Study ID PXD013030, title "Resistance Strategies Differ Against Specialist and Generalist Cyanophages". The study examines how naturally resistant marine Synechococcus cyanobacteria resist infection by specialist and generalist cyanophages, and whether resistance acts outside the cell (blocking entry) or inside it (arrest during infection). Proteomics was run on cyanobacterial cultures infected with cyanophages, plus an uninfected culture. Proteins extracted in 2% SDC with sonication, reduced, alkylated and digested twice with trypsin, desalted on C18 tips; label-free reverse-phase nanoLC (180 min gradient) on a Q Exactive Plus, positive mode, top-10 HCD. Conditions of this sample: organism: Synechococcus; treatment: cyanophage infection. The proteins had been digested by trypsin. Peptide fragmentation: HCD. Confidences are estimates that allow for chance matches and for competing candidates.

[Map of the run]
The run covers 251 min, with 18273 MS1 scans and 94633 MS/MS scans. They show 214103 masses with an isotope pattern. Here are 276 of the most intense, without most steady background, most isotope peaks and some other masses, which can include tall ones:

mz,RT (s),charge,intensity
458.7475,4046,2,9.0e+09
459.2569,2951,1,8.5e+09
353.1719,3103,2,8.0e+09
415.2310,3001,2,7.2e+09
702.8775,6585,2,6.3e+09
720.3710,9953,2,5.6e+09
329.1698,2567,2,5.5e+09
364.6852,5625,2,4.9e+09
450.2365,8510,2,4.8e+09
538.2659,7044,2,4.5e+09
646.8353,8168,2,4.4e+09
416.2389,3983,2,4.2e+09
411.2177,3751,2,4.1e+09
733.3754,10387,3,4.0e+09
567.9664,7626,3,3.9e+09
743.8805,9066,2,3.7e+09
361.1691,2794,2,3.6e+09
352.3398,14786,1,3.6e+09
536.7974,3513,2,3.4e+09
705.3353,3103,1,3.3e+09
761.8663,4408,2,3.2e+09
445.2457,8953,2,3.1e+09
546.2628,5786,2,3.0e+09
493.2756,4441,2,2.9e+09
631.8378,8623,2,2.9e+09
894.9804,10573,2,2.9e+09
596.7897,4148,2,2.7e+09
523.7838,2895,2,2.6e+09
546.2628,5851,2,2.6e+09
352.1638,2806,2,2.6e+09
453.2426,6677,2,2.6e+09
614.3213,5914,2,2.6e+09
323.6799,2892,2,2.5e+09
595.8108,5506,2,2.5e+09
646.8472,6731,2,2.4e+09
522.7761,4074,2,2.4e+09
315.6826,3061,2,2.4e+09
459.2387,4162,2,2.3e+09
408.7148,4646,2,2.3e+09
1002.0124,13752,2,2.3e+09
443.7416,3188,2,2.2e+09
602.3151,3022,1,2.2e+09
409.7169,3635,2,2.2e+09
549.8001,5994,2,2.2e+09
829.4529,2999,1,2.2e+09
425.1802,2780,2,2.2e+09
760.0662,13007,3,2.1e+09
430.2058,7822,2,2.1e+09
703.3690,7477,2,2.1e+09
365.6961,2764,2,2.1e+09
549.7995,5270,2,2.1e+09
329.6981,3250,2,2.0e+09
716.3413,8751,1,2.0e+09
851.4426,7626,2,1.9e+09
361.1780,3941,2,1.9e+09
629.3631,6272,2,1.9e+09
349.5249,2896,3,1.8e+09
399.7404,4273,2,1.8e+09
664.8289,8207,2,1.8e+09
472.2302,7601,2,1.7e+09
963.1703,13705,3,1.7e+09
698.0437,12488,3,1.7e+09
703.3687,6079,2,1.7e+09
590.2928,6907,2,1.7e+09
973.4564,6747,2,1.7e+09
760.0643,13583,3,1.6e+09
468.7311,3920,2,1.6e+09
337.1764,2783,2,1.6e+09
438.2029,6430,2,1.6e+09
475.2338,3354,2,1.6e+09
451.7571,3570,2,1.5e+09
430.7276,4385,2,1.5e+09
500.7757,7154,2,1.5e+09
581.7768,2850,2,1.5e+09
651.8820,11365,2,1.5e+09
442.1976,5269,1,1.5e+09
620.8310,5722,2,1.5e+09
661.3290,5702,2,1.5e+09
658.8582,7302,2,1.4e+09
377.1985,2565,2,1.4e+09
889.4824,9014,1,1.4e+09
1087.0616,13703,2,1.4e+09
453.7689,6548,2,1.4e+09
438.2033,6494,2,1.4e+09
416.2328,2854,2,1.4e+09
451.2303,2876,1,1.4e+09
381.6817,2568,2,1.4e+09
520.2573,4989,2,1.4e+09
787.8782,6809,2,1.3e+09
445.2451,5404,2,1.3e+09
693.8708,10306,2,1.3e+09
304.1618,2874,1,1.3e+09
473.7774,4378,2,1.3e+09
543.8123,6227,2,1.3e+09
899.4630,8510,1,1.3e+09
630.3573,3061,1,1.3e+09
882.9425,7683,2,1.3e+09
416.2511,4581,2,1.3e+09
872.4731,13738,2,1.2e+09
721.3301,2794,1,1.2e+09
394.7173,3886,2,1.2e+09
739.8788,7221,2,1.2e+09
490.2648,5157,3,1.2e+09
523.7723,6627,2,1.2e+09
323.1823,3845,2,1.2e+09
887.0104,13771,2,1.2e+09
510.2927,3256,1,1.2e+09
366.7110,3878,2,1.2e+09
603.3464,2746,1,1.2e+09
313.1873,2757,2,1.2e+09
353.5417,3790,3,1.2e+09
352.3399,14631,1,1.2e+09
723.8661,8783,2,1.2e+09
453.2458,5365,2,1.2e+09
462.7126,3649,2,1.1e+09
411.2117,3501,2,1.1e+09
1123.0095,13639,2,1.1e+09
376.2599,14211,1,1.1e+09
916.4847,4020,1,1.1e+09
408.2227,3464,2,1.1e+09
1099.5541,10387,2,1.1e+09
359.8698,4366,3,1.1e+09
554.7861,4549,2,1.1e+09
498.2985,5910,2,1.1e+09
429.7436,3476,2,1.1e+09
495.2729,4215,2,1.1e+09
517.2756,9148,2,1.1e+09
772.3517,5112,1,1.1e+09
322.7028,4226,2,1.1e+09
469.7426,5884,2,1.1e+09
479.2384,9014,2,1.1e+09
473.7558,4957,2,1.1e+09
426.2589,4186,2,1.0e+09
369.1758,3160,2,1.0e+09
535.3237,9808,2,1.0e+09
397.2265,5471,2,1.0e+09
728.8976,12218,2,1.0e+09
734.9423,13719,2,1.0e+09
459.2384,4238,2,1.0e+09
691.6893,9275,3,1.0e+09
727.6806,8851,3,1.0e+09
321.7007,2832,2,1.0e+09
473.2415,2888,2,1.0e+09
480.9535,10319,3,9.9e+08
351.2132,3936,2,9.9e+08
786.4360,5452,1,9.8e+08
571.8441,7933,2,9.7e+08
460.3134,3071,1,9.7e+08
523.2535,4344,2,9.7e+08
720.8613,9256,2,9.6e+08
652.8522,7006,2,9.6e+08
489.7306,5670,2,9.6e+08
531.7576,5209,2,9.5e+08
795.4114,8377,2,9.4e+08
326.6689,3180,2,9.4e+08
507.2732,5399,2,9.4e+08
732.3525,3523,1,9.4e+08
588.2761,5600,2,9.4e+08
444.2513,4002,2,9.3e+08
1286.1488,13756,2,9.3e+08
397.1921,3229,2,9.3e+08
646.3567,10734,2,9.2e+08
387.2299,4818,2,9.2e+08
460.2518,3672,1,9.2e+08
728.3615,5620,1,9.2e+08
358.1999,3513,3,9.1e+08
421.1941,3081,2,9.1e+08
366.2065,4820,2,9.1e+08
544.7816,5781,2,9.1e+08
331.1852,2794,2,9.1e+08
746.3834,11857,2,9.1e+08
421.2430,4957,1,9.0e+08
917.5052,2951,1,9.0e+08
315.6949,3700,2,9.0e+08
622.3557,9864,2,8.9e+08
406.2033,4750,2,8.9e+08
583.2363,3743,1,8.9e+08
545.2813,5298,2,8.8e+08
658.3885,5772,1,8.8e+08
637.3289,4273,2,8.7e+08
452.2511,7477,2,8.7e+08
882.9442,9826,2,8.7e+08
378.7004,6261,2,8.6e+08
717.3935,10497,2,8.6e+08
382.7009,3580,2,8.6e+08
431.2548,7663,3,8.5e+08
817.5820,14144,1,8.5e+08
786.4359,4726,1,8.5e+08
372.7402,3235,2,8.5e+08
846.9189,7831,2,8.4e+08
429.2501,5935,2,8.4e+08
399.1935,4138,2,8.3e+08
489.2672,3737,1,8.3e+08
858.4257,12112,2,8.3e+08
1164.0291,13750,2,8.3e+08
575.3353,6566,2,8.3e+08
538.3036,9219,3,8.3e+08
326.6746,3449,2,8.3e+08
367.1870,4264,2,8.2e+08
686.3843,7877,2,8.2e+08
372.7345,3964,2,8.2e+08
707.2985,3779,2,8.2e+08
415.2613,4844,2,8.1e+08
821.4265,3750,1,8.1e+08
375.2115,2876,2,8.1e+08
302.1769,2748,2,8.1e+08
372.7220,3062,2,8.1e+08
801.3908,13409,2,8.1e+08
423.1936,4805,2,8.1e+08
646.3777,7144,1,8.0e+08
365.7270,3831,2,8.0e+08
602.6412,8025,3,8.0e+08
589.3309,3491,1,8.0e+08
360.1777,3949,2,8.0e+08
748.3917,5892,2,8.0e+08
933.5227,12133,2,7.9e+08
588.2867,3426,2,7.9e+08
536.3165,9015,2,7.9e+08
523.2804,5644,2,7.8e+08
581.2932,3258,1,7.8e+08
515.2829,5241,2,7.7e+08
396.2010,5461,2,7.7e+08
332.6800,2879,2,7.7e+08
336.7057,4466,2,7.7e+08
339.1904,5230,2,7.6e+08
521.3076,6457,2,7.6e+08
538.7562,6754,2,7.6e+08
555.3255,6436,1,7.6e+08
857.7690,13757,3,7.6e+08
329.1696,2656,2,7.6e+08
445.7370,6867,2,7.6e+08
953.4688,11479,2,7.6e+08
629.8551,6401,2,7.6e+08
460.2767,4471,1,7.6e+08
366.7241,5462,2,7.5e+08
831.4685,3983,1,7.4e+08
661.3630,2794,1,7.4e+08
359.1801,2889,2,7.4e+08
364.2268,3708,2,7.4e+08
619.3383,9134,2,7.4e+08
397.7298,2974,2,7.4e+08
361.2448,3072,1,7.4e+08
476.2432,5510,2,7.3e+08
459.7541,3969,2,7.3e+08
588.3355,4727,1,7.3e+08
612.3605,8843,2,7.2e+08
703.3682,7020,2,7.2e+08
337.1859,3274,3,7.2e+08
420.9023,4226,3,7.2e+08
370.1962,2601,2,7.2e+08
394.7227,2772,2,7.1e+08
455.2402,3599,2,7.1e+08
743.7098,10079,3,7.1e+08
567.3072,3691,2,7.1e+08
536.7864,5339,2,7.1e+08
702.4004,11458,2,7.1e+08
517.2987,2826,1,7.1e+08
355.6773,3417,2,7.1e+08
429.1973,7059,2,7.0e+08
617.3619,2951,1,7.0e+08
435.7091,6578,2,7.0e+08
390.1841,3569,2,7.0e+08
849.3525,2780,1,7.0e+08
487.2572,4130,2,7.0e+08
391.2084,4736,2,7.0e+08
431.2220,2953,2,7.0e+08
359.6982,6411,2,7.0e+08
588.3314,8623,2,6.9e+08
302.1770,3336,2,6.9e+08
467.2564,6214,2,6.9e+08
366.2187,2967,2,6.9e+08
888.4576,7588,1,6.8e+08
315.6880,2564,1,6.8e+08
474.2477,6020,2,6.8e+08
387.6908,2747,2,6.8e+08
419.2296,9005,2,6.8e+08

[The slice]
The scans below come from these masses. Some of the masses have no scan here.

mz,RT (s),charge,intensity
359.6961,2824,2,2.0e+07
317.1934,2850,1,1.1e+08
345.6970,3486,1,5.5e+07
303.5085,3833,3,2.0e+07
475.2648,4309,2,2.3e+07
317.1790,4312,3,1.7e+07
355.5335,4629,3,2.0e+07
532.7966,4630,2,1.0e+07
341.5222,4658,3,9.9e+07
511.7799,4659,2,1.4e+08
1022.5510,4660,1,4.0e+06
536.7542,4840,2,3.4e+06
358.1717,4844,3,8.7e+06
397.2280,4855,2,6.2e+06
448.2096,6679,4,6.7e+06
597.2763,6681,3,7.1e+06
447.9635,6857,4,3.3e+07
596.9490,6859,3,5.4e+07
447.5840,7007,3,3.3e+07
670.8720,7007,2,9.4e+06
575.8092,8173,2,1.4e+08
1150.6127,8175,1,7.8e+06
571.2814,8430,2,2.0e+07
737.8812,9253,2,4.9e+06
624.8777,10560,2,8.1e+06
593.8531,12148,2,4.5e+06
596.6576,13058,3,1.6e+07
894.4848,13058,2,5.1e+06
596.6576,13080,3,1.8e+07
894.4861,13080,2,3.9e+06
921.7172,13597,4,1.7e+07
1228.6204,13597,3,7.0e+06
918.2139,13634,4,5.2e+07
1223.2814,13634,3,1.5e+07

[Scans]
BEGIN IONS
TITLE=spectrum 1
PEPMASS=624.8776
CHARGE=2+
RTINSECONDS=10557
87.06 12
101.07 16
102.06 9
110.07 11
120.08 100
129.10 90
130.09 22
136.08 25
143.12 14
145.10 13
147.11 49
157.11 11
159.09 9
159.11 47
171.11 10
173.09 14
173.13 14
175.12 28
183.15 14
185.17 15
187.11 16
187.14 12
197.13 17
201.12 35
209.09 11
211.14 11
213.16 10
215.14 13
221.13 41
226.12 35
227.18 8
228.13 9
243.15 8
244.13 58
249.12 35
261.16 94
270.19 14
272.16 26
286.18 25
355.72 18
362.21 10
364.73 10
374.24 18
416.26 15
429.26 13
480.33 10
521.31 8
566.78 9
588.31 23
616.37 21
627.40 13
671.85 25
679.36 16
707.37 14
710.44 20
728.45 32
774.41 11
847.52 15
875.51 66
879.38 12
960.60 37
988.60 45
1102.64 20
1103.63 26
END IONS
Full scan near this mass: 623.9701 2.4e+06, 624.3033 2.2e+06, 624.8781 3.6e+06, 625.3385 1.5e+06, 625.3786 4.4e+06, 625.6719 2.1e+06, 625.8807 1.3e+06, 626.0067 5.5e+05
Proposed sequence: RIPIFTFINK [secure, 99%]
Fragment ions: 87.06 N immonium, 120.08 F immonium, 129.10 y1-H2O, 130.09 y1-NH3, 147.11 y1, 183.15 int(IP-CO), 211.14 int(IP), 221.13 int(FT-CO), 228.13 int(IN), 244.13 y2-NH3, 249.12 int(FT), 261.16 y2, 270.19 b2, 355.72 b6-H2O++, 362.21 int(IFT), 364.73 b6++, 374.24 y3, 429.26 b7-H2O++, 480.33 b4, 521.31 y4, 616.37 precursor-NH3++, 627.40 b5, 710.44 b6-H2O, 728.45 b6, 847.52 a7, 875.51 b7, 960.60 a8, 988.60 b8, 1102.64 b9, 1103.63 b9 M+1

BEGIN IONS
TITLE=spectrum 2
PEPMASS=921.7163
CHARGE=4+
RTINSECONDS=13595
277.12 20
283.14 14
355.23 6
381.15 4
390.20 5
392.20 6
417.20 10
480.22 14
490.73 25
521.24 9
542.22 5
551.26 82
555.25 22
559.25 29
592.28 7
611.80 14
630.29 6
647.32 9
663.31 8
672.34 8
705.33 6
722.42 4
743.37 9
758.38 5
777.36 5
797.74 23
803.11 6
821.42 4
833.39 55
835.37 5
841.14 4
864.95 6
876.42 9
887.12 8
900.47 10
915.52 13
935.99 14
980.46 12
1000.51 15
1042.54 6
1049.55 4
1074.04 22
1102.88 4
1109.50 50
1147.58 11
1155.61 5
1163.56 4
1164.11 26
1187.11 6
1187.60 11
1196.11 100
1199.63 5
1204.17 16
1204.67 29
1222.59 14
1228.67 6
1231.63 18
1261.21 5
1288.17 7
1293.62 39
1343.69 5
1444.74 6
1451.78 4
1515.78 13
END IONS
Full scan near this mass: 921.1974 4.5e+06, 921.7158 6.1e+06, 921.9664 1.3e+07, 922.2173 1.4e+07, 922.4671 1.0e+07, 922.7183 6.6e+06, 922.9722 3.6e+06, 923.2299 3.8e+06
Proposed sequence: HNEVAPGQFEIAPFFEAANVASDH(+15.99)QQLLM(+15.99)TVLK [outside chance, 35%] / HNEVAPGQFEIAPFFEAANVASDH(+15.99)QQLIM(+15.99)TVLK [outside chance, 35%]
Mass alone cannot separate the I and L versions.
Fragment ions under the best match: 277.12 int(FE), 283.14 int(PGQ), 355.23 int(QLL), 381.15 b3, 390.20 int(FEI), 392.20 int(PFF), 417.20 b8++, 480.22 b4, 490.73 b9++, 521.24 int(PFFE), 551.26 b5, 555.25 b10++, 559.25 int(PGQFE), 592.28 int(PFFEA), 611.80 b11++, 647.32 b12++, 663.31 int(PFFEAA), 672.34 int(PGQFEI), 705.33 b7, 797.74 y21+++, 821.42 y22+++, 833.39 b8, 864.95 y15++, 900.47 y16++, 935.99 y17++, 980.46 b9, 1000.51 y18++, 1074.04 y19++, 1109.50 b10, 1147.58 y20++, 1164.11 y21-CH4SO++, 1187.11 y21-H2O++, 1187.60 y21-NH3++, 1196.11 y21++, 1199.63 y22-CH4SO++, 1222.59 b11, 1231.63 y22++, 1288.17 y23++, 1293.62 b12, 1343.69 y24-H2O++, 1444.74 y12, 1451.78 y13-CH4SO, 1515.78 y13

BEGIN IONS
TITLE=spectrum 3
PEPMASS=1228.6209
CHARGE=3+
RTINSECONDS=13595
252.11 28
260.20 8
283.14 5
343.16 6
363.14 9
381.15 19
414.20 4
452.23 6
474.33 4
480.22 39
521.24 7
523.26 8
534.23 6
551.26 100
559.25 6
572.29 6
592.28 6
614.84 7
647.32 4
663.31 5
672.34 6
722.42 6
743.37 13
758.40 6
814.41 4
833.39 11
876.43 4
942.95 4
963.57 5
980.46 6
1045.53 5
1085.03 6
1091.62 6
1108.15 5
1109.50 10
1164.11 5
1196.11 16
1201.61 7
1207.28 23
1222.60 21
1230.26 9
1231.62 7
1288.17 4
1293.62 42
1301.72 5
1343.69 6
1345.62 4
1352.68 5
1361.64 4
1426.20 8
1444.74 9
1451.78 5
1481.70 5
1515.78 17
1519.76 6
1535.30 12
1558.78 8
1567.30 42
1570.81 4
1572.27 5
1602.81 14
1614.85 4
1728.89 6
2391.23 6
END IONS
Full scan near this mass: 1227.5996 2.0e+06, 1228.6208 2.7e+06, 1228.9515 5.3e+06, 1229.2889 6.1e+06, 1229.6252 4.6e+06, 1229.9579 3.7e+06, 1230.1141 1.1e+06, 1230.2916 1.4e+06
Proposed sequence: HNEVAPGQFEIAPFFEAANVASDH(+15.99)QQLLM(+15.99)TVLK [outside chance, 20%] / HNEVAPGQFEIAPFFEAANVASDH(+15.99)QQLIM(+15.99)TVLK [outside chance, 20%]
Mass alone cannot separate the I and L versions.
Fragment ions under the best match: 252.11 b2, 260.20 y2, 283.14 int(PGQ), 343.16 int(NEV), 363.14 b3-H2O, 381.15 b3, 414.20 int(NEVA), 480.22 b4, 521.24 int(PFFE), 523.26 a5, 534.23 b5-NH3, 551.26 b5, 559.25 int(PGQFE), 592.28 int(PFFEA), 647.32 b12++, 663.31 int(PFFEAA), 672.34 int(PGQFEI), 758.40 y13++, 833.39 b8, 942.95 b17++, 980.46 b9, 1085.03 b20++, 1109.50 b10, 1164.11 y21-CH4SO++, 1196.11 y21++, 1207.28 precursor-CH4SO+++, 1231.62 y22++, 1288.17 y23++, 1293.62 b12, 1343.69 y24-H2O++, 1352.68 y24++, 1444.74 y12, 1451.78 y13-CH4SO, 1515.78 y13, 1535.30 y28-CH4SO++, 1558.78 y28-NH3++, 1567.30 y28++, 1570.81 y29-CH4SO++, 1602.81 y29++, 1614.85 y14, 1728.89 y15

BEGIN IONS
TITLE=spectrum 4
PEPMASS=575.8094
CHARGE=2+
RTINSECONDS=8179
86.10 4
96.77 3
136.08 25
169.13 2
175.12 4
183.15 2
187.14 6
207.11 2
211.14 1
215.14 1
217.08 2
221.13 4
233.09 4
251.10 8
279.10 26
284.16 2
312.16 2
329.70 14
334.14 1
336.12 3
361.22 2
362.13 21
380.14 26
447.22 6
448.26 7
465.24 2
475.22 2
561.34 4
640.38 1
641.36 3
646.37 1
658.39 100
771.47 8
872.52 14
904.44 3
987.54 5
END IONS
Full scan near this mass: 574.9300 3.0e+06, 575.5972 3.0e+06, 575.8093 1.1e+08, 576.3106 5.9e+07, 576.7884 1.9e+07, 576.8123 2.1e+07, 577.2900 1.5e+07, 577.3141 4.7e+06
Proposed sequence: YDTLPLSSVR [secure, 99%]
Fragment ions: 86.10 L/I immonium, 136.08 Y immonium, 175.12 y1, 183.15 int(LP-CO), 187.14 int(TL-CO), 211.14 int(LP), 215.14 int(TL), 217.08 int(DT), 251.10 a2, 279.10 b2, 329.70 y6++, 361.22 y3, 362.13 b3-H2O, 380.14 b3, 448.26 y4, 475.22 b4-H2O, 561.34 y5, 640.38 y6-H2O, 641.36 y6-NH3, 658.39 y6, 771.47 y7, 872.52 y8, 987.54 y9

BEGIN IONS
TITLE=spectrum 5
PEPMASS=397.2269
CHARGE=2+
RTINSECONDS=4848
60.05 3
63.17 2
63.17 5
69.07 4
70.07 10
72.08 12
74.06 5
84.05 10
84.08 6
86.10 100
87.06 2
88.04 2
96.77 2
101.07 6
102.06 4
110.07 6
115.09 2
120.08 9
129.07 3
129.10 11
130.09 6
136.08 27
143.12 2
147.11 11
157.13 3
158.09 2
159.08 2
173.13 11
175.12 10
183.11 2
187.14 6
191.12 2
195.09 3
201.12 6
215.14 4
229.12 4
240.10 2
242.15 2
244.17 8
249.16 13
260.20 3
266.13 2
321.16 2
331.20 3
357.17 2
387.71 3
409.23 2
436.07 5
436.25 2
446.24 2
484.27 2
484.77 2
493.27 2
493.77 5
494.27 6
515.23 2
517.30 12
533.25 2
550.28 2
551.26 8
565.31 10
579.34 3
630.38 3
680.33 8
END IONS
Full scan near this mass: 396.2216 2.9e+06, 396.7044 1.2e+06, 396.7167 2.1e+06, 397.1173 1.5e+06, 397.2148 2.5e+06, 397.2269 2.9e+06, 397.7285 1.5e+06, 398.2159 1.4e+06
Proposed sequence: YLSVSPK [favoured, 70%]
Fragment ions: 60.05 S immonium, 70.07 P immonium, 72.08 V immonium, 84.08 K-NH3 immonium, 86.10 L/I immonium, 129.10 y1-H2O, 130.09 y1-NH3, 136.08 Y immonium, 147.11 y1, 173.13 int(LS-CO), 183.11 int(LS-H2O), 201.12 int(LS), 244.17 y2, 249.16 a2, 331.20 y3, 517.30 y5, 630.38 y6

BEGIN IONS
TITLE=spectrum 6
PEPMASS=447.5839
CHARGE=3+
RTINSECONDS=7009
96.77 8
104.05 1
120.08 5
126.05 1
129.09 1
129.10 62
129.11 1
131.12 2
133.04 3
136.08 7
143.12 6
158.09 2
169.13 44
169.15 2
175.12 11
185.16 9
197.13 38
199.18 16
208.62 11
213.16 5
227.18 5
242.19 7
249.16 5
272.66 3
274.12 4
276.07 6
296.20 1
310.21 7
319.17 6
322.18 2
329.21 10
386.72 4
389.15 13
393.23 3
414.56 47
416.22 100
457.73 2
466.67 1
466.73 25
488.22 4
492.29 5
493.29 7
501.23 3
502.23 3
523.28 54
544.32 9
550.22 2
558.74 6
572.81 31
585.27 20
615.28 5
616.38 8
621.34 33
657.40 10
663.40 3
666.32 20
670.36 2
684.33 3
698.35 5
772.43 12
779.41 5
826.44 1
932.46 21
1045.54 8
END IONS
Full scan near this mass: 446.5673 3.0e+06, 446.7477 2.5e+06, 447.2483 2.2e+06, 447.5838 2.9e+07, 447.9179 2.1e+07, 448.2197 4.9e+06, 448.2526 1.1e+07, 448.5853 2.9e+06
Proposed sequence: VPVIC(+57.02)DLKPSGR [secure, 99%]
Fragment ions: 133.04 C(cam) immonium, 158.09 y1-NH3, 169.13 a2, 175.12 y1, 185.16 int(VI-CO), 197.13 b2, 208.62 y4++, 213.16 int(VI), 242.19 int(LK), 272.66 y5++, 274.12 int(IC(+57.02)), 276.07 int(C(+57.02)D), 296.20 b3, 310.21 int(PVI), 319.17 y3, 329.21 y6++, 386.72 y7++, 389.15 int(IC(+57.02)D), 414.56 y11+++, 416.22 y4, 457.73 y8-H2O++, 466.73 y8++, 488.22 int(VIC(+57.02)D), 502.23 int(IC(+57.02)DL), 523.28 y9++, 544.32 y5, 572.81 y10++, 585.27 int(PVIC(+57.02)D), 621.34 y11++, 657.40 y6, 684.33 b6, 698.35 int(PVIC(+57.02)DL), 772.43 y7, 779.41 b7-H2O, 932.46 y8, 1045.54 y9

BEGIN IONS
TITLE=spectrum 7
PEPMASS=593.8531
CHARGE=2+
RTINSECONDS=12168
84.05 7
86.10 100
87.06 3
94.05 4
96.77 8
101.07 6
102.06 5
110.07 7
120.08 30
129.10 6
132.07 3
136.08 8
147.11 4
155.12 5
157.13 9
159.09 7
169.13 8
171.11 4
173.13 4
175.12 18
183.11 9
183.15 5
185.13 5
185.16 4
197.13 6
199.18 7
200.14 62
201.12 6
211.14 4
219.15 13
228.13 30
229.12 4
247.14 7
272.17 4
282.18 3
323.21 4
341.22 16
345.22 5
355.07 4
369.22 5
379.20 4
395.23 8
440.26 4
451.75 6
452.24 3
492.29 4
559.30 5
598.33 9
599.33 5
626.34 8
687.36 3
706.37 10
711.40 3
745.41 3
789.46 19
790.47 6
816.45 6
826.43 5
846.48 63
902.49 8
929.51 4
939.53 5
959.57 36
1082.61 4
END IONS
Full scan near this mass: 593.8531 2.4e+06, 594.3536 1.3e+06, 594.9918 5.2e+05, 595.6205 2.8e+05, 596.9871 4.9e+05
Proposed sequence: NLLGPSLLGFR [secure, 99%]
Fragment ions: 86.10 L/I immonium, 87.06 a1, 120.08 F immonium, 171.11 int(LG), 173.13 int(SL-CO), 175.12 y1, 183.11 int(SL-H2O), 200.14 a2, 201.12 int(SL), 228.13 b2, 323.21 b3-H2O, 341.22 b3, 379.20 y3, 395.23 y7++, 492.29 y4, 789.46 y7, 790.47 b8-H2O, 846.48 y8, 959.57 y9

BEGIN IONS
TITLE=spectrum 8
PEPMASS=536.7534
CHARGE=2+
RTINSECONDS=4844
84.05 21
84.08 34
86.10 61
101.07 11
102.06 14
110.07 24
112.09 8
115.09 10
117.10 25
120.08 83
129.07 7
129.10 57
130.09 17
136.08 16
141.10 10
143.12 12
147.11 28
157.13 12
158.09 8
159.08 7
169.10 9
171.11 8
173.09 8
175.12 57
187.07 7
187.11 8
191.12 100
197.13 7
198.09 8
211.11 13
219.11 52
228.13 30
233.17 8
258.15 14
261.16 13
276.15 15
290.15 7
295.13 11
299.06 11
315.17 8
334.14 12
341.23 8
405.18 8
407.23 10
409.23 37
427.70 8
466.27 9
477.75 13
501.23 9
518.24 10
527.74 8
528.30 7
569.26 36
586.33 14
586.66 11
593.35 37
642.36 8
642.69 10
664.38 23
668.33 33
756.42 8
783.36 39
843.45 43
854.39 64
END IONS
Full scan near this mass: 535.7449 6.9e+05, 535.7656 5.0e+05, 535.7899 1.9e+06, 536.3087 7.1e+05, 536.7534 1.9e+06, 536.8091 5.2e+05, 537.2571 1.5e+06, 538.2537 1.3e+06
Proposed sequence: AFADVC(+57.02)PHR [secure, 99%]
Fragment ions: 110.07 H immonium, 112.09 R-NH3 immonium, 120.08 F immonium, 158.09 y1-NH3, 159.08 int(AD-CO), 175.12 y1, 187.07 int(AD), 191.12 a2, 219.11 b2, 290.15 b3, 334.14 int(FAD), 405.18 b4, 409.23 y3, 427.70 y7++, 501.23 y8++, 569.26 y4, 668.33 y5, 783.36 y6, 854.39 y7

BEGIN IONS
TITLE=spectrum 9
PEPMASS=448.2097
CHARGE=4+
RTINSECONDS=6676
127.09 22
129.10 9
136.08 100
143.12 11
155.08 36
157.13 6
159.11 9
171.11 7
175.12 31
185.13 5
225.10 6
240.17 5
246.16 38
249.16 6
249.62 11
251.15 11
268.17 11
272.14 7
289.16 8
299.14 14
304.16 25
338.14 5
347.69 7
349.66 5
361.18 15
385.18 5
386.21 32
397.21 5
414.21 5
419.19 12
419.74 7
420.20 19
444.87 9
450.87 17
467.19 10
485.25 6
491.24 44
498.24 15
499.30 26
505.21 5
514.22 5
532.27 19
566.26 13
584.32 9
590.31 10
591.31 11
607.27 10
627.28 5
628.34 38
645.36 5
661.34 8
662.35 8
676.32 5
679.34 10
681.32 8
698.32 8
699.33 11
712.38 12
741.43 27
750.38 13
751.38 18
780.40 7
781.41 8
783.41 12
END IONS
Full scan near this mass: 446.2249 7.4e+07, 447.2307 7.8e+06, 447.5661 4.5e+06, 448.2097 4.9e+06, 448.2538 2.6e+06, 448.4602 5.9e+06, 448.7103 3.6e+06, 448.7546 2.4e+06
Proposed sequence: YYLHSVEEAAEHN(+0.98)AR [secure, 99%]
Fragment ions: 136.08 Y immonium, 175.12 y1, 246.16 y2, 249.62 y4++, 299.14 a2, 338.14 int(AEH), 349.66 y6++, 361.18 y3, 385.18 y7++, 414.21 int(YLH), 450.87 y12+++, 498.24 y4, 505.21 y9-H2O++, 514.22 y9++, 607.27 y11++, 627.28 y5, 698.32 y6

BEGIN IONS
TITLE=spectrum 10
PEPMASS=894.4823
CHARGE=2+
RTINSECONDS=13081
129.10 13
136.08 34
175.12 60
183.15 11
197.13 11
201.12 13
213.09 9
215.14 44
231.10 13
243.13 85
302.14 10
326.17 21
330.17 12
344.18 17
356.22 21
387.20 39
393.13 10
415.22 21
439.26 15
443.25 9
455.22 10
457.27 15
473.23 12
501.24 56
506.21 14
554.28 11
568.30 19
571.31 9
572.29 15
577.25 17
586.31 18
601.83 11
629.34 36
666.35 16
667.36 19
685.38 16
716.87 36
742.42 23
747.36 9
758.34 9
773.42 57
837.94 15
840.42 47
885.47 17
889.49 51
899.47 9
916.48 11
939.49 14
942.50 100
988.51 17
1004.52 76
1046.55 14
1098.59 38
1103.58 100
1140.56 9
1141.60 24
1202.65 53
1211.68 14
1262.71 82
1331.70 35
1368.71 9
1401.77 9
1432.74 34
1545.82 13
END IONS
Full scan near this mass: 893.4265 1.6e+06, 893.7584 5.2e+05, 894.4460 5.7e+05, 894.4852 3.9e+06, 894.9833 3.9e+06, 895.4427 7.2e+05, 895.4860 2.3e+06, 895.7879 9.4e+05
Proposed sequence: LELTEVVDFLKNPDR [secure, 99%]
Fragment ions: 175.12 y1, 213.09 int(PD), 215.14 a2, 231.10 int(TE), 243.13 b2, 326.17 int(ELT-H2O), 330.17 int(TEV), 344.18 int(ELT), 356.22 b3, 387.20 y3, 439.26 b4-H2O, 443.25 int(LTEV), 457.27 b4, 473.23 int(ELTE), 501.24 y4, 568.30 b5-H2O, 586.31 b5, 601.83 y10++, 629.34 y5, 666.35 y11++, 667.36 b6-H2O, 685.38 b6, 716.87 y12++, 742.42 y6, 773.42 y13++, 837.94 y14++, 885.47 precursor-H2O++, 889.49 y7, 899.47 b8, 1004.52 y8, 1046.55 b9, 1103.58 y9, 1202.65 y10, 1331.70 y11, 1401.77 b12, 1432.74 y12, 1545.82 y13

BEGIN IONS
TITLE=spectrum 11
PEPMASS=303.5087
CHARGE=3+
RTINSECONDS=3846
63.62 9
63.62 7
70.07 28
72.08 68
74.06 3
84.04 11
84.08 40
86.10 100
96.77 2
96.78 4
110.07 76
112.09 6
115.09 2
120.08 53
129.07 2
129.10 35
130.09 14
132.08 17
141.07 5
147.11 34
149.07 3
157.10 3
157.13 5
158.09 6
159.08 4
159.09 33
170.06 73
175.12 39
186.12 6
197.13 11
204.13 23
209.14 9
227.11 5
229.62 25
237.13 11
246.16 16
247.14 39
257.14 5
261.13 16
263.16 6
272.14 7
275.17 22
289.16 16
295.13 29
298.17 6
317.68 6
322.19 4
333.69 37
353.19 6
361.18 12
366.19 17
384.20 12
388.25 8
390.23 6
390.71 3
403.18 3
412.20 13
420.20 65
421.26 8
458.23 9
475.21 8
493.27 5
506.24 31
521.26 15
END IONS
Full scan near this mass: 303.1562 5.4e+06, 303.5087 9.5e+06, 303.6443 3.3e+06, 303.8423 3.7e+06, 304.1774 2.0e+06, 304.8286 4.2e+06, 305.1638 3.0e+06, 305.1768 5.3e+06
Proposed sequence: HVFHLAGK [secure, 99%]
Fragment ions: 72.08 V immonium, 74.06 y1++, 84.08 K-NH3 immonium, 86.10 L/I immonium, 110.07 H immonium, 120.08 F immonium, 129.07 int(AG), 129.10 y1-H2O, 130.09 y1-NH3, 147.11 y1, 186.12 y2-H2O, 204.13 y2, 209.14 a2, 237.13 b2, 261.13 b4++, 263.16 y5++, 275.17 y3, 317.68 b5++, 322.19 int(HLA), 353.19 b6++, 366.19 b3-H2O, 384.20 b3, 388.25 y4, 493.27 a4, 521.26 b4

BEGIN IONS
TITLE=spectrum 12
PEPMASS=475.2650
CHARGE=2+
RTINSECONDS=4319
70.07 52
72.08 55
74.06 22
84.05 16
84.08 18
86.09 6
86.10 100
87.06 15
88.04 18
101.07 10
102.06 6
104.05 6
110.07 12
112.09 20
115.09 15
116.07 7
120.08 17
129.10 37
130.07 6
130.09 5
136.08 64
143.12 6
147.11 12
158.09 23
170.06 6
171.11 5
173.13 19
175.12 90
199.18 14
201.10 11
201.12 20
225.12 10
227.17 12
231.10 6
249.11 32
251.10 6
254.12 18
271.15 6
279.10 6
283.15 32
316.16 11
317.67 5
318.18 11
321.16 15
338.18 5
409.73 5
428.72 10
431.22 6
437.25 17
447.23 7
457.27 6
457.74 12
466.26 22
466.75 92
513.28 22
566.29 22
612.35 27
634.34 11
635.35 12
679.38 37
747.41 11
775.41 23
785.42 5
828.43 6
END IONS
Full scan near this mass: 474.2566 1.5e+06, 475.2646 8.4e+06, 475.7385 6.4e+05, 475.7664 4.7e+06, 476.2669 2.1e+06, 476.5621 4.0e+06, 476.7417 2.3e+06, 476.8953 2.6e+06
Proposed sequence: NRLEVYR [secure, 98%]
Fragment ions: 72.08 V immonium, 84.05 E-H2O immonium, 86.10 L/I immonium, 87.06 a1, 102.06 E immonium, 112.09 R-NH3 immonium, 136.08 Y immonium, 158.09 y1-NH3, 175.12 y1, 254.12 b2-NH3, 271.15 b2, 321.16 y2-NH3, 338.18 y2, 409.73 y6-NH3++, 437.25 y3, 466.26 precursor-H2O++, 466.75 precursor-NH3++, 513.28 b4, 566.29 y4, 612.35 b5, 679.38 y5, 747.41 a6, 775.41 b6

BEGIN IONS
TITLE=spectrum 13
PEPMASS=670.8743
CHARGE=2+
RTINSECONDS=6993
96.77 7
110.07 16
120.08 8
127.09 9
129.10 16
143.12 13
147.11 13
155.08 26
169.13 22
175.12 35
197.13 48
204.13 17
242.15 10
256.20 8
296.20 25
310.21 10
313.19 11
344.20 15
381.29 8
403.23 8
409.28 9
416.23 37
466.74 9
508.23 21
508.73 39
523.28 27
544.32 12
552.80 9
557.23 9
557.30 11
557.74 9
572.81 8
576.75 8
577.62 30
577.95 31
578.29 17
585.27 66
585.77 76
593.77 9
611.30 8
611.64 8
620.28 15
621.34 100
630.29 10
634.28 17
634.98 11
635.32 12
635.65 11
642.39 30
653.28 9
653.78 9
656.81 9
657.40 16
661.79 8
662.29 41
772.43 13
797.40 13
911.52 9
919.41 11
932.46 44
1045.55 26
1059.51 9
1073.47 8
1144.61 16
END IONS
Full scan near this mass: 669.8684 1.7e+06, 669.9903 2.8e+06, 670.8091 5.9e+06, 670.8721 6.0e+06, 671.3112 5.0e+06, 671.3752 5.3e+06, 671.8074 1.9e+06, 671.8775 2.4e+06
The same neutral mass as scan 6, at another charge and at about the same time. The peaks in common include that scan's y6, y7, y8, y8++, y9, y9++, y10++ and y11++.
Proposed sequence: VPVIC(+57.02)DLKPSGR [secure, 99%]
Fragment ions: 169.13 a2, 175.12 y1, 197.13 b2, 296.20 b3, 310.21 int(PVI), 313.19 int(KPS), 381.29 a4, 409.28 b4, 416.23 y4, 466.74 y8++, 523.28 y9++, 544.32 y5, 572.81 y10++, 621.34 y11++, 657.40 y6, 772.43 y7, 932.46 y8, 1045.55 y9, 1144.61 y10

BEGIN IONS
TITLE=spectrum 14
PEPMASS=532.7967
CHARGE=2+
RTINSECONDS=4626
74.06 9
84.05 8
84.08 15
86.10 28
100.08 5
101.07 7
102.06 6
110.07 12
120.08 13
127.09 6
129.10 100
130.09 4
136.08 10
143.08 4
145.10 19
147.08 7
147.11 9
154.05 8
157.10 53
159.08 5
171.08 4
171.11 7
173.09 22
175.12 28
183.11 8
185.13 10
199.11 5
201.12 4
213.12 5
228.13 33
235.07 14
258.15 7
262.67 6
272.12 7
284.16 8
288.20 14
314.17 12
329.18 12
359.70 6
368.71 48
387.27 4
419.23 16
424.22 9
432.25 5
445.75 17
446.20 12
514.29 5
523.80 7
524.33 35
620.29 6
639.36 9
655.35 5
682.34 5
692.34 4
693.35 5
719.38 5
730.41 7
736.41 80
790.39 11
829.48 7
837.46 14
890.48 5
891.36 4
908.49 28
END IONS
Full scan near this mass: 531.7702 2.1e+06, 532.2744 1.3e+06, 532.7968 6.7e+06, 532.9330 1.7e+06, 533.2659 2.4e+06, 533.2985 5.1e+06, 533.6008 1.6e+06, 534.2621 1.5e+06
Proposed sequence: GVATPDHVIR [secure, 99%]
Fragment ions: 74.06 T immonium, 86.10 L/I immonium, 110.07 H immonium, 129.10 a2, 145.10 int(AT-CO), 157.10 b2, 171.11 int(VA), 173.09 int(AT), 175.12 y1, 199.11 int(TP), 228.13 b3, 288.20 y2, 329.18 b4, 359.70 y6-H2O++, 368.71 y6++, 387.27 y3, 419.23 y7++, 523.80 precursor-H2O++, 524.33 y4, 639.36 y5, 736.41 y6, 837.46 y7, 890.48 b9, 908.49 y8

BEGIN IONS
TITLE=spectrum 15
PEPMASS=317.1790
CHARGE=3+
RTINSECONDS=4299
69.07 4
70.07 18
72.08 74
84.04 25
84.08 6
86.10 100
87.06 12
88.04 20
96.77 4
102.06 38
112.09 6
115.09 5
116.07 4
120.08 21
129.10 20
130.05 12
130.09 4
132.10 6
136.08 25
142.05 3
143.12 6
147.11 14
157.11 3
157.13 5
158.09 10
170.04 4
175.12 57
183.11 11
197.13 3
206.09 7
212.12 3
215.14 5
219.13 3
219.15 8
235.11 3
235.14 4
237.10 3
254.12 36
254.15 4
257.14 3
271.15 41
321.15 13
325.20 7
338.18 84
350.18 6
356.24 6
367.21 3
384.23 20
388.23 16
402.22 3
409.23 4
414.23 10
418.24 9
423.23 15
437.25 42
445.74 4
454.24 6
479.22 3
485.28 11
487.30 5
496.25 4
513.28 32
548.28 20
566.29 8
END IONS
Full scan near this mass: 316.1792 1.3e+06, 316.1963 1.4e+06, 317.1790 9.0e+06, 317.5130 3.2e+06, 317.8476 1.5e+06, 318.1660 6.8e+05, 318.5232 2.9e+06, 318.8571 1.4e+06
The same neutral mass as scan 12, in a different charge state and at about the same time. Recurring here: scan 12's b2, b4, y1, y2, y3 and y4.
Proposed sequence: NRLEVYR [secure, 99%]
Fragment ions: 72.08 V immonium, 84.04 E-H2O immonium, 86.10 L/I immonium, 87.06 a1, 102.06 E immonium, 112.09 R-NH3 immonium, 136.08 Y immonium, 157.11 y1-H2O, 158.09 y1-NH3, 175.12 y1, 219.13 y3++, 254.12 b2-NH3, 257.14 b4++, 271.15 b2, 321.15 y2-NH3, 338.18 y2, 356.24 a3, 367.21 b3-NH3, 384.23 b3, 418.24 y6++, 437.25 y3, 485.28 a4, 496.25 b4-NH3, 513.28 b4, 548.28 y4-H2O, 566.29 y4

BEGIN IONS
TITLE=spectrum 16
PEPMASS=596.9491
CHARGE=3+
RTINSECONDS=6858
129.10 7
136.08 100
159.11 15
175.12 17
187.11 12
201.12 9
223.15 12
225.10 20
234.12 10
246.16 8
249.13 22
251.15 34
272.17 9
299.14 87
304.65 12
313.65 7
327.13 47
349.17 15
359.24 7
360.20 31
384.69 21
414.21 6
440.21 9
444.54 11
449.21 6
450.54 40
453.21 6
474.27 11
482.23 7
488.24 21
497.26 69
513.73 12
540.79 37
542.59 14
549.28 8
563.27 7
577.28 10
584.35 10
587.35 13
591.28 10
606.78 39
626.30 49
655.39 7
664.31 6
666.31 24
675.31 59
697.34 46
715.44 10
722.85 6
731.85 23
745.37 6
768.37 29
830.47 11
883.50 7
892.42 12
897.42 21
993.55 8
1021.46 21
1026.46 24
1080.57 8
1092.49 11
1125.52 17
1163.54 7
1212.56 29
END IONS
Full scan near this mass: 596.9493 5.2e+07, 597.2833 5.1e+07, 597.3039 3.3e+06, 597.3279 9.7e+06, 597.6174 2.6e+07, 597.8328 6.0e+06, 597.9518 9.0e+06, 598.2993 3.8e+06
Relative to scan 9, the neutral mass is about 0.98 Da lighter. The peaks in common include scan 9's y1 and y2. Shifted by that mass, divided by the ion's charge: scan 9's y3 to 360.20, y4 to 497.26, y4++ to 249.13, y5 to 626.30, y6 to 697.34.
Proposed sequence: YYLHSVEEAAEHNAR [secure, 99%]
Fragment ions: 136.08 Y immonium, 159.11 int(SV-CO), 175.12 y1, 187.11 int(SV), 223.15 int(LH-CO), 225.10 int(HS), 246.16 y2, 249.13 y4++, 251.15 int(LH), 299.14 a2, 304.65 y5-H2O++, 313.65 y5++, 327.13 b2, 349.17 y6++, 360.20 y3, 384.69 y7++, 414.21 int(YLH), 449.21 y8++, 450.54 y12+++, 453.21 int(HSVE), 488.24 y13+++, 497.26 y4, 513.73 y9++, 542.59 y14+++, 549.28 a4, 563.27 y10++, 577.28 b4, 591.28 precursor-NH3+++, 606.78 y11++, 626.30 y5, 664.31 b5, 666.31 y12-H2O++, 675.31 y12++, 697.34 y6, 722.85 y13-H2O++, 731.85 y13++, 745.37 b6-H2O, 768.37 y7, 892.42 b7, 897.42 y8, 1021.46 b8, 1026.46 y9, 1092.49 b9, 1125.52 y10, 1163.54 b10, 1212.56 y11

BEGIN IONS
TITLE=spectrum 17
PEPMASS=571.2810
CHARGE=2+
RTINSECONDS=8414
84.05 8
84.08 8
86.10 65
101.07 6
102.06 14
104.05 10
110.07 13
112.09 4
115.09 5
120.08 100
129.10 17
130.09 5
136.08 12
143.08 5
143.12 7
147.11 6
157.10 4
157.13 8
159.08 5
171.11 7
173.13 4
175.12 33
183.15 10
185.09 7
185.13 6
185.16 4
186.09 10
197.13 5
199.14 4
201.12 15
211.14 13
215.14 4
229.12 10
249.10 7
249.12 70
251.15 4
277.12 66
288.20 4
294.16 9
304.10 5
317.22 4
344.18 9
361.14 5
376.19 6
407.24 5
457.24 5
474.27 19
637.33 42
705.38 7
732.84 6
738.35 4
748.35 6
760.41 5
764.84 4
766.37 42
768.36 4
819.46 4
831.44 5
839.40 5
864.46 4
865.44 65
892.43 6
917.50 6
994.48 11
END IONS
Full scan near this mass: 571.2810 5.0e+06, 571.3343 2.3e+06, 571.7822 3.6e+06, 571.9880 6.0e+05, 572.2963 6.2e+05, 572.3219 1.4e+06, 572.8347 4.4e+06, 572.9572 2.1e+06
Proposed sequence: FEVEYGLER [secure, 99%]
Fragment ions: 84.05 E-H2O immonium, 86.10 L/I immonium, 102.06 E immonium, 112.09 R-NH3 immonium, 120.08 F immonium, 136.08 Y immonium, 143.12 int(GL-CO), 171.11 int(GL), 175.12 y1, 201.12 int(EV-CO), 229.12 int(EV), 249.12 a2, 277.12 b2, 376.19 b3, 457.24 y4-NH3, 474.27 y4, 637.33 y5, 766.37 y6, 865.44 y7, 994.48 y8

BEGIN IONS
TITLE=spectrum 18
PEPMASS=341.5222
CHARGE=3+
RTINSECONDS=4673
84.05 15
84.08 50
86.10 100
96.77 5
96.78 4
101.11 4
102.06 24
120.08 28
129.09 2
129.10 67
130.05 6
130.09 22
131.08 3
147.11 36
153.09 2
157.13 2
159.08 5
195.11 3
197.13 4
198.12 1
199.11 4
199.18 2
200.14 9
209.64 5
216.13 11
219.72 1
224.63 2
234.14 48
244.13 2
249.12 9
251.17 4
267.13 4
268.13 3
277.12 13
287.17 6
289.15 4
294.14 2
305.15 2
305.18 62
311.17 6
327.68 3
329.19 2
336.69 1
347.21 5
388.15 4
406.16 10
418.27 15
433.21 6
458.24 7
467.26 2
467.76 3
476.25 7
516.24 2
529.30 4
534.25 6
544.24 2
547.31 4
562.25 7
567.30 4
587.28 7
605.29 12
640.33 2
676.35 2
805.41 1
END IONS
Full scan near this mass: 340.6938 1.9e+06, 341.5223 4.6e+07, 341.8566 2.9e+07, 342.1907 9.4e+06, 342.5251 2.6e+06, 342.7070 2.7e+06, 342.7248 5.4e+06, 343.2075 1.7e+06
Proposed sequence: AKFEELASK [secure, 99%]
Fragment ions: 84.05 E-H2O immonium, 84.08 K-NH3 immonium, 86.10 L/I immonium, 101.11 K immonium, 102.06 E immonium, 120.08 F immonium, 129.10 y1-H2O, 130.09 y1-NH3, 131.08 int(AS-CO), 147.11 y1, 153.09 y3++, 159.08 int(AS), 200.14 b2, 209.64 y4++, 216.13 y2-H2O, 234.14 y2, 249.12 int(FE-CO), 277.12 int(FE), 287.17 y3-H2O, 294.14 b5-H2O++, 305.18 y3, 329.19 b3-H2O, 347.21 b3, 388.15 int(FEE-H2O), 406.16 int(FEE), 418.27 y4, 458.24 b4-H2O, 467.26 y8-H2O++, 476.25 b4, 529.30 y5-H2O, 534.25 int(KFEE), 547.31 y5, 587.28 b5-H2O, 605.29 b5, 676.35 y6, 805.41 y7-H2O

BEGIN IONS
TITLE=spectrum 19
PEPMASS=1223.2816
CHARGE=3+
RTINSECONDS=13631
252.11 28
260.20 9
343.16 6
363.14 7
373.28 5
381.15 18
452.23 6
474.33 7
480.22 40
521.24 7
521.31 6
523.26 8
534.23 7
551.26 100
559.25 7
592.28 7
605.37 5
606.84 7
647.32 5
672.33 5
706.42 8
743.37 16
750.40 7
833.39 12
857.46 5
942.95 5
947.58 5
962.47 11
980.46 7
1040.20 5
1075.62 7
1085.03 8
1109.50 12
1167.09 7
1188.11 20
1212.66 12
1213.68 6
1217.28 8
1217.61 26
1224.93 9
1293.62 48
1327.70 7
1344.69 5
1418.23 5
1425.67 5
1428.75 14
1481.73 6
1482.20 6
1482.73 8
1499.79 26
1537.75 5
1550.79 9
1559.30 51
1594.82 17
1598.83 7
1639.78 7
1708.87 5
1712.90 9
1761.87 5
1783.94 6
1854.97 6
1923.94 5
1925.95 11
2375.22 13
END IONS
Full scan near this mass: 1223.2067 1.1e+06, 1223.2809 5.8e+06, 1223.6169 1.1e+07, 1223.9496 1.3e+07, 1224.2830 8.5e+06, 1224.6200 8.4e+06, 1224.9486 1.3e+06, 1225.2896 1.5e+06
Proposed sequence: HNEVAPGQFEIAPFFEAANVASDHQQLLM(+15.99)TVLK [uncertain, 50%] / HNEVAPGQFEIAPFFEAANVASDHQQLIM(+15.99)TVLK [uncertain, 50%]
Mass alone cannot separate the I and L versions.
Fragment ions under the best match: 252.11 b2, 260.20 y2, 343.16 int(NEV), 363.14 b3-H2O, 381.15 b3, 480.22 b4, 521.24 int(PFFE), 523.26 a5, 534.23 b5-NH3, 551.26 b5, 559.25 int(PGQFE), 592.28 int(PFFEA), 647.32 b12++, 672.33 int(PGQFEI), 750.40 y13++, 833.39 b8, 942.95 b17++, 980.46 b9, 1085.03 b20++, 1109.50 b10, 1188.11 y21++, 1217.28 precursor-H2O+++, 1217.61 precursor-NH3+++, 1293.62 b12, 1344.69 y24++, 1418.23 y25++, 1428.75 y12, 1499.79 y13, 1537.75 b14, 1550.79 y28-NH3++, 1559.30 y28++, 1594.82 y29++, 1708.87 y31++, 1712.90 y15, 1783.94 y16, 1854.97 y17, 2375.22 y21

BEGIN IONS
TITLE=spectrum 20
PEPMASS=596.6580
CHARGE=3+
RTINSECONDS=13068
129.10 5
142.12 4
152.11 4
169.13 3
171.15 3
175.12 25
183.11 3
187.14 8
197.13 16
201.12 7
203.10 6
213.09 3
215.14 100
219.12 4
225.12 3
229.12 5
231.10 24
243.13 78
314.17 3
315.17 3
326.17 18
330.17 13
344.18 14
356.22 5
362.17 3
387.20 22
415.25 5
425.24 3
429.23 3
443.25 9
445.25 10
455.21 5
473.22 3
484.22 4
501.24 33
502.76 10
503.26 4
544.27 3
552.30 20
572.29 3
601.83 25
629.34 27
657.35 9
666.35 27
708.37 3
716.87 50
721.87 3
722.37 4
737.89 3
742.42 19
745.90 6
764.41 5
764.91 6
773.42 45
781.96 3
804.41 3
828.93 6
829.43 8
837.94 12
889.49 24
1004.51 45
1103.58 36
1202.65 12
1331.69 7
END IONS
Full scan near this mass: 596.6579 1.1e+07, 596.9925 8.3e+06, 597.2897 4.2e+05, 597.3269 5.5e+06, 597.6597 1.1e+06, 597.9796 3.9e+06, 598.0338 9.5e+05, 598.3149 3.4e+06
The same neutral mass as scan 10, in a different charge state and at about the same time. The peaks in common include scan 10's y9, y10, y10++, y11, y11++, y12++, y13++ and y14++.
Proposed sequence: LELTEVVDFLKNPDR [secure, 99%]
Fragment ions: 175.12 y1, 201.12 int(EV-CO), 203.10 int(TE-CO), 213.09 int(PD), 215.14 a2, 225.12 b2-H2O, 229.12 int(EV), 231.10 int(TE), 243.13 b2, 314.17 int(VVD), 315.17 y5++, 326.17 int(ELT-H2O), 330.17 int(TEV), 344.18 int(ELT), 356.22 b3, 362.17 int(VDF), 387.20 y3, 429.23 int(TEVV), 443.25 int(LTEV), 445.25 y7++, 473.22 int(ELTE), 484.22 y4-NH3, 501.24 y4, 502.76 y8++, 552.30 y9++, 601.83 y10++, 629.34 y5, 657.35 y11-H2O++, 666.35 y11++, 716.87 y12++, 742.42 y6, 764.41 y13-H2O++, 764.91 y13-NH3++, 773.42 y13++, 828.93 y14-H2O++, 829.43 y14-H2O++ M+1, 837.94 y14++, 889.49 y7, 1004.51 y8, 1103.58 y9, 1202.65 y10, 1331.69 y11

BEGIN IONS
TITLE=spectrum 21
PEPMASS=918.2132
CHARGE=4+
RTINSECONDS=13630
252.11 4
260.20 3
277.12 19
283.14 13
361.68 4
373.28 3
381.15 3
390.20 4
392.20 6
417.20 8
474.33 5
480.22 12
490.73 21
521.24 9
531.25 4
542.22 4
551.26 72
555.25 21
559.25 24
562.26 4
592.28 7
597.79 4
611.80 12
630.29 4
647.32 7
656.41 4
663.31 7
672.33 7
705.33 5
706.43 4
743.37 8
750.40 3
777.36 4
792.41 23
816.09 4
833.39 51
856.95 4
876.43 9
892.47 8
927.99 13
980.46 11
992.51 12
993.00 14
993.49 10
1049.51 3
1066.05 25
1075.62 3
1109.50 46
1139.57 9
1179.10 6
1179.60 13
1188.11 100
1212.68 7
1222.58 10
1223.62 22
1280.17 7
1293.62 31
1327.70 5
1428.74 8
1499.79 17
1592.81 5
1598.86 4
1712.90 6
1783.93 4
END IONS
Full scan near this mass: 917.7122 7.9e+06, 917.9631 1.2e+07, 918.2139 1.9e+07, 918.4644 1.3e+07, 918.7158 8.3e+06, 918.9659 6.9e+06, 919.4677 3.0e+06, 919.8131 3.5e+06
Proposed sequence: HNEVAPGQFEIAPFFEAANVASDHQQLLM(+15.99)TVLK isolated at M+2 [uncertain, 50%] / HNEVAPGQFEIAPFFEAANVASDHQQLIM(+15.99)TVLK isolated at M+2 [uncertain, 50%]
Mass alone cannot separate the I and L versions.
Fragment ions under the best match: 252.11 b2, 260.20 y2, 277.12 int(FE), 283.14 int(PGQ), 381.15 b3, 390.20 int(FEI), 392.20 int(PFF), 417.20 b8++, 480.22 b4, 490.73 b9++, 521.24 int(PFFE), 551.26 b5, 555.25 b10++, 559.25 int(PGQFE), 592.28 int(PFFEA), 611.80 b11++, 647.32 b12++, 663.31 int(PFFEAA), 672.33 int(PGQFEI), 705.33 b7, 750.40 y13++, 792.41 y21+++, 816.09 y22+++, 833.39 b8, 856.95 y15++, 892.47 y16++, 927.99 y17++, 980.46 b9, 992.51 y18++, 1066.05 y19++, 1109.50 b10, 1139.57 y20++, 1179.10 y21-H2O++, 1179.60 y21-NH3++, 1188.11 y21++, 1222.58 b11, 1223.62 y22++, 1280.17 y23++, 1293.62 b12, 1428.74 y12, 1499.79 y13, 1598.86 y14, 1712.90 y15, 1783.93 y16

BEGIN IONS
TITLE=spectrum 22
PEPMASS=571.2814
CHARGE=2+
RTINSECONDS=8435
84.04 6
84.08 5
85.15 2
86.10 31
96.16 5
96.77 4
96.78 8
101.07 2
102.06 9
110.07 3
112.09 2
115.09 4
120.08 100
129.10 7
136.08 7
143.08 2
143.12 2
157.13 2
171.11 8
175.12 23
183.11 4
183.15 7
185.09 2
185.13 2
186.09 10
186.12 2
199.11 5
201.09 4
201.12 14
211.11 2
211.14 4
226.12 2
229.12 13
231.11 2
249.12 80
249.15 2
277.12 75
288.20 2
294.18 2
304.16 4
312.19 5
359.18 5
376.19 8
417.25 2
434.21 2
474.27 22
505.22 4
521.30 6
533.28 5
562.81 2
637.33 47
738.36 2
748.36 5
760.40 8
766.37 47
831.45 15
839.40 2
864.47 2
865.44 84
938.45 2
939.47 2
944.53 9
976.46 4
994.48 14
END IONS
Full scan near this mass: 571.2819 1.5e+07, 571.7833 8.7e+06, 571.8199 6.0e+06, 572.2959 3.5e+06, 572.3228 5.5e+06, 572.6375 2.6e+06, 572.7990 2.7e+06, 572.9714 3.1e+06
The same precursor as scan 17 and at about the same time. Recurring here: scan 17's b2, b3, y1, y4, y5, y6, y7 and y8.
Proposed sequence: FEVEYGLER [secure, 99%]
Fragment ions: 84.04 E-H2O immonium, 86.10 L/I immonium, 102.06 E immonium, 112.09 R-NH3 immonium, 120.08 F immonium, 136.08 Y immonium, 143.12 int(GL-CO), 171.11 int(GL), 175.12 y1, 201.12 int(EV-CO), 211.11 int(EV-H2O), 229.12 int(EV), 249.12 a2, 277.12 b2, 304.16 y2, 376.19 b3, 417.25 y3, 474.27 y4, 505.22 b4, 637.33 y5, 748.36 y6-H2O, 766.37 y6, 865.44 y7, 994.48 y8

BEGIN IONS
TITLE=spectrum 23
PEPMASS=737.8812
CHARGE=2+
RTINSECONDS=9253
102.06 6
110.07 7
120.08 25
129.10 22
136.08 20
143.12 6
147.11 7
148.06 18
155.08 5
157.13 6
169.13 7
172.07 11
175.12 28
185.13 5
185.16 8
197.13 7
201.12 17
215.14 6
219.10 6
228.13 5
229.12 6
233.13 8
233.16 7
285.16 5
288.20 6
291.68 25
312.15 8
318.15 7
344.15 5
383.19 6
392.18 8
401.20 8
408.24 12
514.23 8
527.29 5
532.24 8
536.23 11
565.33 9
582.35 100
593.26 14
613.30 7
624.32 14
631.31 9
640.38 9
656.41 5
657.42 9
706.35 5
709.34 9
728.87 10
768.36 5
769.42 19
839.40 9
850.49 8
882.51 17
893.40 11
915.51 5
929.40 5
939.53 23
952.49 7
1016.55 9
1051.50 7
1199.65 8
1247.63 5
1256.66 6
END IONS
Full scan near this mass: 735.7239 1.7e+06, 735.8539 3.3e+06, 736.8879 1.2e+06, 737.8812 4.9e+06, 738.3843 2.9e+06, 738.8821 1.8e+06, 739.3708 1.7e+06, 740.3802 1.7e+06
Proposed sequence: LRDAALELGPYGAE [secure, 99%]
Fragment ions: 102.06 E immonium, 136.08 Y immonium, 148.06 y1, 219.10 y2, 318.15 int(GPY), 527.29 b5, 536.23 y5, 593.26 y6, 640.38 b6, 706.35 y7, 728.87 precursor-H2O++, 769.42 b7, 882.51 b8, 939.53 b9, 1199.65 b11, 1256.66 b12

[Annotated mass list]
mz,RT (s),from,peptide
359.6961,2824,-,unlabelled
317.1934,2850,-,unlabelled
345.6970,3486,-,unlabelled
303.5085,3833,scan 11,HVFHLAGK
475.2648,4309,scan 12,NRLEVYR
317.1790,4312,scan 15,NRLEVYR
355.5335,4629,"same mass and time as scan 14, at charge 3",GVATPDHVIR
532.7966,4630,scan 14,GVATPDHVIR
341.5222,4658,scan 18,AKFEELASK
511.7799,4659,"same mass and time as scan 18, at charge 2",AKFEELASK
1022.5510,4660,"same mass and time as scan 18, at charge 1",AKFEELASK
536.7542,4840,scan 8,AFADVC(+57.02)PHR
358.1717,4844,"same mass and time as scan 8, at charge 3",AFADVC(+57.02)PHR
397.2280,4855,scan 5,YLSVSPK (uncertain)
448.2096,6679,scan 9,YYLHSVEEAAEHN(+0.98)AR
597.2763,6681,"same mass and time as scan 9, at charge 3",YYLHSVEEAAEHN(+0.98)AR
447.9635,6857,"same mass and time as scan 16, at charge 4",YYLHSVEEAAEHNAR
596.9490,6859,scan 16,YYLHSVEEAAEHNAR
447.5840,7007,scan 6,VPVIC(+57.02)DLKPSGR
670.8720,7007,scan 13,VPVIC(+57.02)DLKPSGR
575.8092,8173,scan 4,YDTLPLSSVR
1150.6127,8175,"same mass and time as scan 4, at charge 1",YDTLPLSSVR
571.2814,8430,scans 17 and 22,FEVEYGLER
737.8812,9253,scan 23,LRDAALELGPYGAE
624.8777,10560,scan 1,RIPIFTFINK
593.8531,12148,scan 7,NLLGPSLLGFR
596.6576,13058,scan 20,LELTEVVDFLKNPDR
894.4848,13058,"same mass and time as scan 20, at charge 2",LELTEVVDFLKNPDR
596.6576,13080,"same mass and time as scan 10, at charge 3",LELTEVVDFLKNPDR
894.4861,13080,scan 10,LELTEVVDFLKNPDR
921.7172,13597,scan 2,HNEVAPGQFEIAPFFEAANVASDH(+15.99)QQLLM(+15.99)TVLK (only a guess)
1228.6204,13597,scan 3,HNEVAPGQFEIAPFFEAANVASDH(+15.99)QQLLM(+15.99)TVLK (only a guess)
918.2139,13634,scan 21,HNEVAPGQFEIAPFFEAANVASDHQQLLM(+15.99)TVLK isolated at M+2 (I or L uncertain)
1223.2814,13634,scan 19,HNEVAPGQFEIAPFFEAANVASDHQQLLM(+15.99)TVLK (I or L uncertain)